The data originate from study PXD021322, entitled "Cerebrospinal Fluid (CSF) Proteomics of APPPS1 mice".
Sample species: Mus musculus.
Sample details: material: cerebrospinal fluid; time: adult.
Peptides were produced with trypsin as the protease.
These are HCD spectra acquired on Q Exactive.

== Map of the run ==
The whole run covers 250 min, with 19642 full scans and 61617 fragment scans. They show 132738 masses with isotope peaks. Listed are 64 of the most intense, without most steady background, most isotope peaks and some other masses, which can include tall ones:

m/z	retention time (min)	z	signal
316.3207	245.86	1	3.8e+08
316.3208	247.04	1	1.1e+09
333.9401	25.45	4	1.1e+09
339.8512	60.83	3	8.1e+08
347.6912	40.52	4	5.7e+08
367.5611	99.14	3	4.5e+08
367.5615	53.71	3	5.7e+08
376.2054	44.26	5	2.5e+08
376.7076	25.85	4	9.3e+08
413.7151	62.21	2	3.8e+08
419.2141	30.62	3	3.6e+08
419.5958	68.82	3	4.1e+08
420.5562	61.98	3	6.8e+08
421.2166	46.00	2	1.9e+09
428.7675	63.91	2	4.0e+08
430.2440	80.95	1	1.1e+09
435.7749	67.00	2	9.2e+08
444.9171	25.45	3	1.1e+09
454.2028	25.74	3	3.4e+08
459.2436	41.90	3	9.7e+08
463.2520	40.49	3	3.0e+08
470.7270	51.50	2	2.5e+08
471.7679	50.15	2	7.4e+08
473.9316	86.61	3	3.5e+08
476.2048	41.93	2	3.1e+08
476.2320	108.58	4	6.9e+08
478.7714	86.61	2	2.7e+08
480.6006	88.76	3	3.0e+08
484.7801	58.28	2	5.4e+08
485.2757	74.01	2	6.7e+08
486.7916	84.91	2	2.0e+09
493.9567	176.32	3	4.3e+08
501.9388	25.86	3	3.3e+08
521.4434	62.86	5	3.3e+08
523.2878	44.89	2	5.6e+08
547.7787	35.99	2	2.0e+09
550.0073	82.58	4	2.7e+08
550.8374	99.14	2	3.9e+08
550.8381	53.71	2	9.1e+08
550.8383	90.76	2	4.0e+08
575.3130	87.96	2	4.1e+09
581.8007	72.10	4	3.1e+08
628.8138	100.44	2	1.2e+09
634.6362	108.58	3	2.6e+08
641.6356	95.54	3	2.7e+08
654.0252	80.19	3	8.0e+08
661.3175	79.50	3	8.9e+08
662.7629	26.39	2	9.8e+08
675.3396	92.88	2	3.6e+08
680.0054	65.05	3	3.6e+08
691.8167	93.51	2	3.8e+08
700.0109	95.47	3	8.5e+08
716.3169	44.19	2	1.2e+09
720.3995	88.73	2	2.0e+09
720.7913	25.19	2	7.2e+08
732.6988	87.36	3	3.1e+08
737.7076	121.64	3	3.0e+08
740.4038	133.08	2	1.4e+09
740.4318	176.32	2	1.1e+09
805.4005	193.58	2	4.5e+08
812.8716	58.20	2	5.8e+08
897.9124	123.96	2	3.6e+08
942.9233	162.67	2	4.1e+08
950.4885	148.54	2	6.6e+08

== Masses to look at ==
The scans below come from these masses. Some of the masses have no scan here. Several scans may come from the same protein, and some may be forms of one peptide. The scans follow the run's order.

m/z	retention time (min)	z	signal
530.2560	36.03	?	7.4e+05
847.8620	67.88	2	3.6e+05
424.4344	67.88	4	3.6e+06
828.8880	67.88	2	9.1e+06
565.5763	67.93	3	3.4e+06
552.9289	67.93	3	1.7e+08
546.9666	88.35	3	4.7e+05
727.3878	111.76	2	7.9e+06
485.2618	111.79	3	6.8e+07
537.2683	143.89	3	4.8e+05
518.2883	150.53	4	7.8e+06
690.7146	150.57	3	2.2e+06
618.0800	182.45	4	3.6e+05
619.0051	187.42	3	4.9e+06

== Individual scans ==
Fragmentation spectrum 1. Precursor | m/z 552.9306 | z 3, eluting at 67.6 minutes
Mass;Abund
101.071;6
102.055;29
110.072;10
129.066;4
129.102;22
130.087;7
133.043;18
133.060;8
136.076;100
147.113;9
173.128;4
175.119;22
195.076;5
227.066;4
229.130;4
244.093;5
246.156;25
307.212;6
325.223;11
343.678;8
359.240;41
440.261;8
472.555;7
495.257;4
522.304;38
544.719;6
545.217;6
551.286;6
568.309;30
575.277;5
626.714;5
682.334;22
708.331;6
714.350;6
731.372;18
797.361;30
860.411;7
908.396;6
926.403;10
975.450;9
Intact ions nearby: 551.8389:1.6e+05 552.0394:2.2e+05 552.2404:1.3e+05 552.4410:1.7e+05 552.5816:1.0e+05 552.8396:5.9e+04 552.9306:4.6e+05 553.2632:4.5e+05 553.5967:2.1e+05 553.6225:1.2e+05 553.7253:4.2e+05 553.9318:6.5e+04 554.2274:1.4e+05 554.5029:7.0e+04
Assignment: KPVDQYEDC[+57.0215]YLAR
Confidence: 99%
Fragment ions:
136.076 immonium Y
359.240 y3
522.304 y4
568.309 b5
797.361 y6
102.055 immonium E
246.156 y2
682.334 y5
175.119 y1
731.372 b6
133.043 immonium C(cam)
325.223 b3
926.403 y7
975.450 b8
860.411 b7
551.286 b5-NH3
307.212 b3-H2O
101.071 immonium Q
908.396 y7-H2O
714.350 b6-NH3
244.093 int. DQ
229.130 y2-NH3

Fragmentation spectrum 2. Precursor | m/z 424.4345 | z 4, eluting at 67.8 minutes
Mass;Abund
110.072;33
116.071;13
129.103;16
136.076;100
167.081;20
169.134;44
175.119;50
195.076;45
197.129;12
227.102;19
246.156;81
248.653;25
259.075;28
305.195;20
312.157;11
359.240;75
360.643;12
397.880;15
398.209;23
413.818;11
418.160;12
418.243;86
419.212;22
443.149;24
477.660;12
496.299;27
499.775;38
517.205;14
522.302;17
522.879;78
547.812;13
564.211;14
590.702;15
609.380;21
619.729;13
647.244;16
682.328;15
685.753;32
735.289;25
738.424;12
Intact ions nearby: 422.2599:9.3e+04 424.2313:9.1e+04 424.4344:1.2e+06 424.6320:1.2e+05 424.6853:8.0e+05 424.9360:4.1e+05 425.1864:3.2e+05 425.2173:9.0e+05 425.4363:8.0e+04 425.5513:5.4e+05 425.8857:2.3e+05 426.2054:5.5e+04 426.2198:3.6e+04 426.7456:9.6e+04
Compared with scan 1, this peptide measures about 37.94 Da heavier. Recurring here: scan 1's y1, y2, y3, y4 and y5.
Assignment: KPVDQYEDC[+57.0215]YLAR, carrying a calcium ion in place of two protons (+37.947 Da) at an undetermined site
Confidence: 90%
Fragment ions:
136.076 immonium Y
246.156 y2
359.240 y3
175.119 y1
685.753 y10++
735.289 y11++
522.302 y4
682.328 y5
564.211 y8++
619.729 y9-NH3++
418.160 y6++
312.157 int. PVD

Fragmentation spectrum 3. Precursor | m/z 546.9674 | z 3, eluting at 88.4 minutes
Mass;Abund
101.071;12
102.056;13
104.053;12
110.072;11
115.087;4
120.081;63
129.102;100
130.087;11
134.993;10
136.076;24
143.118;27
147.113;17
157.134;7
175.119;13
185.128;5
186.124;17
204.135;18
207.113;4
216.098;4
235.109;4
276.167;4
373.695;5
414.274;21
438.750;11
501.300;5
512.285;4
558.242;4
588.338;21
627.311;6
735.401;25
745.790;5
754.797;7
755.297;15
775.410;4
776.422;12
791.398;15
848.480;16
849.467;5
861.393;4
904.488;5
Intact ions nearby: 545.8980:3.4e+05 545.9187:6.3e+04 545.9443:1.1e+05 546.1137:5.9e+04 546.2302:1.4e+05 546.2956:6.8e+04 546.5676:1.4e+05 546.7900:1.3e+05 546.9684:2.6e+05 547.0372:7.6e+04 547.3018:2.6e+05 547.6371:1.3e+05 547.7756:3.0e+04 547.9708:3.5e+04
Assignment: GKSKDFQLFSSPLGK
Confidence: 99%
Fragment ions:
129.102 y1-H2O
120.081 immonium F
735.401 y7
414.274 y4
588.338 y6
204.135 y2
186.124 b2
147.113 y1
848.480 y8
791.398 b7
101.071 immonium Q
130.087 y1-NH3
904.488 b8
501.300 y5
207.113 int. FS-CO
235.109 int. FS

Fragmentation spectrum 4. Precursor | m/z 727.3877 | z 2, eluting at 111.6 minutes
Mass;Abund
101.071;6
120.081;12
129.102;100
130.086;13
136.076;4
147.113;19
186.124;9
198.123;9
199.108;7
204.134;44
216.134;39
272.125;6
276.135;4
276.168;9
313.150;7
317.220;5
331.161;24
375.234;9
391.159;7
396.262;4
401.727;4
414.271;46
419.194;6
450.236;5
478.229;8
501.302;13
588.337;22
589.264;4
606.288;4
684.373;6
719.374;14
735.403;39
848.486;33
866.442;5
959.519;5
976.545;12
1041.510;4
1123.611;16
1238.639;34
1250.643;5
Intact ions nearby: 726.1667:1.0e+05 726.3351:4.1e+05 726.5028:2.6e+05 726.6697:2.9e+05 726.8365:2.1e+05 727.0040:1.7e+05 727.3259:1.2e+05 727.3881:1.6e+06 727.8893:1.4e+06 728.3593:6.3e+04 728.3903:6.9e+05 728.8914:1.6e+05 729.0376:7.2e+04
Relative to scan 3, the neutral mass is about 185.12 Da lighter. Recurring here: scan 3's y1, y2, y4, y5, y6, y7 and y8. Shifted by that mass: that scan's b7 to 606.288 (b5 here), b8 to 719.374 (b6 here).
Assignment: SKDFQLFSSPLGK
Confidence: 99%
Fragment ions:
129.102 y1-H2O
414.271 y4
204.134 y2
735.403 y7
216.134 b2
1238.639 y11
848.486 y8
331.161 b3
588.337 y6
147.113 y1
1123.611 y10
719.374 b6
501.302 y5
130.086 y1-NH3
976.545 y9
120.081 immonium F
198.123 b2-H2O
186.124 y2-H2O
478.229 b4
313.150 b3-H2O
391.159 int. DFQ
199.108 b2-NH3
272.125 int. SSP
419.194 int. FSSP
101.071 immonium Q
866.442 b7
1250.643 b11
959.519 y9-NH3
450.236 a4
317.220 y3
589.264 b5-NH3
606.288 b5
276.135 int. FQ
396.262 y4-H2O

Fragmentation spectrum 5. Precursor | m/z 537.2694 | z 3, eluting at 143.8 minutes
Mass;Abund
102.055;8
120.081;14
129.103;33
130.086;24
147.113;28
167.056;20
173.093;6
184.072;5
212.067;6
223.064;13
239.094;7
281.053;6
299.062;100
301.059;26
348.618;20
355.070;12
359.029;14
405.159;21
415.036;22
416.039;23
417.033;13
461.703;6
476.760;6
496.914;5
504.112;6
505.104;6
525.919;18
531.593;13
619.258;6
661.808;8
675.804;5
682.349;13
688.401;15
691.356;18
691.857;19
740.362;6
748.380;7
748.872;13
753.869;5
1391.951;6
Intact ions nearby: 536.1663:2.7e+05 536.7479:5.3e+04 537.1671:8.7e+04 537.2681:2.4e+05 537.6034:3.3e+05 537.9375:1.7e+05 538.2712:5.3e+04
Assignment: NNGKEDLIWEILK with a calcium ion in place of two protons (+37.947 Da); the site is not settled
Confidence: 90%
Fragment ions:
129.103 y1-H2O
147.113 y1
130.086 y1-NH3
405.159 b7++
348.618 b6++
691.857 y11++ iso1
691.356 y11++
688.401 y5
682.349 y11-H2O++
531.593 prec-NH3+++
102.055 immonium E
748.380 y12++
212.067 b2-NH3
461.703 b8++
619.258 b10++
675.804 b11++

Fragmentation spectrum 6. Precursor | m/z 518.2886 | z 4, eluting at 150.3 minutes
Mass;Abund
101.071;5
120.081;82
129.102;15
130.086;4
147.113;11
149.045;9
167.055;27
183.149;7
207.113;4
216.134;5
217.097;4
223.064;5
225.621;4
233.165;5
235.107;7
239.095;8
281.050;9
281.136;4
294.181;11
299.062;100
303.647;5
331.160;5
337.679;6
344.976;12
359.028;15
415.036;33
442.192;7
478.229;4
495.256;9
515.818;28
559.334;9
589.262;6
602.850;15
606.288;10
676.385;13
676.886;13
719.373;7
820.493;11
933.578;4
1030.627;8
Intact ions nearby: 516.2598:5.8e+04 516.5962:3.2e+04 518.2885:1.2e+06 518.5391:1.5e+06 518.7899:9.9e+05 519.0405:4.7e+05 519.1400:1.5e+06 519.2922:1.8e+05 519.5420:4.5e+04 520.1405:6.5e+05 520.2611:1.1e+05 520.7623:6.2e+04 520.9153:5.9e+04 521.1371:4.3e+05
Relative to scan 4, this peptide measures about 616.36 Da heavier. Shared peaks include scan 4's b2, b3, b4, b5, b6 and y1. Shifted by that mass: scan 4's y2 to 820.493 (y7 here), y3 to 933.578 (y8 here), y4 to 1030.627 (y9 here).
Assignment: SKDFQLFSSPLGKDLLFK
Confidence: 99%
Fragment ions:
120.081 immonium F
515.818 y9++
129.102 y1-H2O
602.850 y11++
676.886 y12++ iso1
676.385 y12++
820.493 y7
294.181 y2
147.113 y1
606.288 b5
559.334 y10++
1030.627 y9
235.107 int. FS
719.373 b6
589.262 b5-NH3
101.071 immonium Q
216.134 b2
331.160 b3
303.647 b5++
217.097 int. FS-H2O
478.229 b4
130.086 y1-NH3
207.113 int. FS-CO
933.578 y8

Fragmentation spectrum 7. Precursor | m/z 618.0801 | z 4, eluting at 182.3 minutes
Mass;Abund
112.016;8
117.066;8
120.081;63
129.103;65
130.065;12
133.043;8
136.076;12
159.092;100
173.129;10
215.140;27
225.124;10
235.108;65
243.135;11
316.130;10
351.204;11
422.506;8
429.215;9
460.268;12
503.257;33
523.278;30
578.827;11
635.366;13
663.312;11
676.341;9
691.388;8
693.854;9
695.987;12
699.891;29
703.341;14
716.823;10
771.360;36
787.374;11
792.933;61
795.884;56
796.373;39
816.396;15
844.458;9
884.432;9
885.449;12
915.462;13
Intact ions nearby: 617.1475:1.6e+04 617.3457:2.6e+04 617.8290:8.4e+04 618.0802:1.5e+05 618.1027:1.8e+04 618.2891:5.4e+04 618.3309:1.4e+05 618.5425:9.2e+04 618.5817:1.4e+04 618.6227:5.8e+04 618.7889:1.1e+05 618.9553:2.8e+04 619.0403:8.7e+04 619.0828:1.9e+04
Assignment: NNGKEDLIWEILKVAQEHFGK via the M+1 peak
Confidence: 90%
Fragment ions:
159.092 immonium W
129.103 y1-H2O
120.081 immonium F
792.933 y13++
771.360 b7
699.891 y12++
215.140 int. EI-CO
816.396 y7
635.366 y11++
915.462 y8
243.135 int. EI
578.827 y10++
351.204 y3
316.130 int. WE
225.124 int. EI-H2O
884.432 b8
429.215 int. IWE
691.388 y12-NH3++

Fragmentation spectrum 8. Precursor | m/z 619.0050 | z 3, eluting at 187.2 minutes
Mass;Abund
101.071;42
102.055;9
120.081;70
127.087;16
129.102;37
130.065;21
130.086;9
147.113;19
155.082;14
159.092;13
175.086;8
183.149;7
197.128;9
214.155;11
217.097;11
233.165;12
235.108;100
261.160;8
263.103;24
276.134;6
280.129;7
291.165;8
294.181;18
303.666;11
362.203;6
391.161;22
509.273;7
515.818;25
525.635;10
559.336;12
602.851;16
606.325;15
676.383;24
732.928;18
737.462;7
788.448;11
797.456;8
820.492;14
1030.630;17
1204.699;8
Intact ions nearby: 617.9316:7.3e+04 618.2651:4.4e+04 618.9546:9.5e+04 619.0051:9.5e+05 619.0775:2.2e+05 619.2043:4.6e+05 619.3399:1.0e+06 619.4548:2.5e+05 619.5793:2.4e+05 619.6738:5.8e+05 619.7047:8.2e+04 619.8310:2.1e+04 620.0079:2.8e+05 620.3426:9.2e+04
Compared with scan 6, this peptide measures about 215.13 Da lighter. Shared peaks include that scan's y1, y2, y7, y9, y9++, y10++, y11++ and y12++. Moved by the same mass: that scan's b4 to 263.103 (b2 here), b5 to 391.161 (b3 here).
Assignment: DFQLFSSPLGKDLLFK
Confidence: 99%
Fragment ions:
235.108 a2
120.081 immonium F
101.071 immonium Q
129.102 y1-H2O
515.818 y9++
676.383 y12++
263.103 b2
391.161 b3
147.113 y1
294.181 y2
732.928 y13++
1030.630 y9
602.851 y11++
820.492 y7
233.165 int. LF-CO
559.336 y10++
788.448 y14-NH3++
130.086 y1-NH3
1204.699 y11
261.160 int. LF
276.134 int. FQ

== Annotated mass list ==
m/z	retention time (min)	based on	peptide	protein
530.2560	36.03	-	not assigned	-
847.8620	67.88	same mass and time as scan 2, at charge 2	KPVDQYEDC[+57.0215]YLAR, carrying a calcium ion in place of two protons (+37.947 Da) at an undetermined site	Tf
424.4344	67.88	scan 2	KPVDQYEDC[+57.0215]YLAR with a calcium ion in place of two protons (+37.947 Da) (unlocalised)	Tf
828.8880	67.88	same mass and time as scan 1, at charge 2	KPVDQYEDC[+57.0215]YLAR	Tf
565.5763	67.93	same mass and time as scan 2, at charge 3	KPVDQYEDC[+57.0215]YLAR with a calcium ion in place of two protons (+37.947 Da); the site is not settled	Tf
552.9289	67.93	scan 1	KPVDQYEDC[+57.0215]YLAR	Tf
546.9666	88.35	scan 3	GKSKDFQLFSSPLGK	Tf
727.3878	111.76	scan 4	SKDFQLFSSPLGK	Tf
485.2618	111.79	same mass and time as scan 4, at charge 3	SKDFQLFSSPLGK	Tf
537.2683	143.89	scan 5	NNGKEDLIWEILK and a calcium ion in place of two protons (+37.947 Da), position not fixed by the fragments	Tf
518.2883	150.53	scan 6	SKDFQLFSSPLGKDLLFK	Tf
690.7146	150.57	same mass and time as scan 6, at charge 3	SKDFQLFSSPLGKDLLFK	Tf
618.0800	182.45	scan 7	NNGKEDLIWEILKVAQEHFGK via the M+1 peak	Tf
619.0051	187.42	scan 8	DFQLFSSPLGKDLLFK	Tf

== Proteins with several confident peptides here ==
- Scans 1, 2, 3, 4, 5, 6, 7 and 8: 7 peptides of Serotransferrin (Tf, Q921I1). These scans cover residues 252-264 and 275-315 of its 697 residues.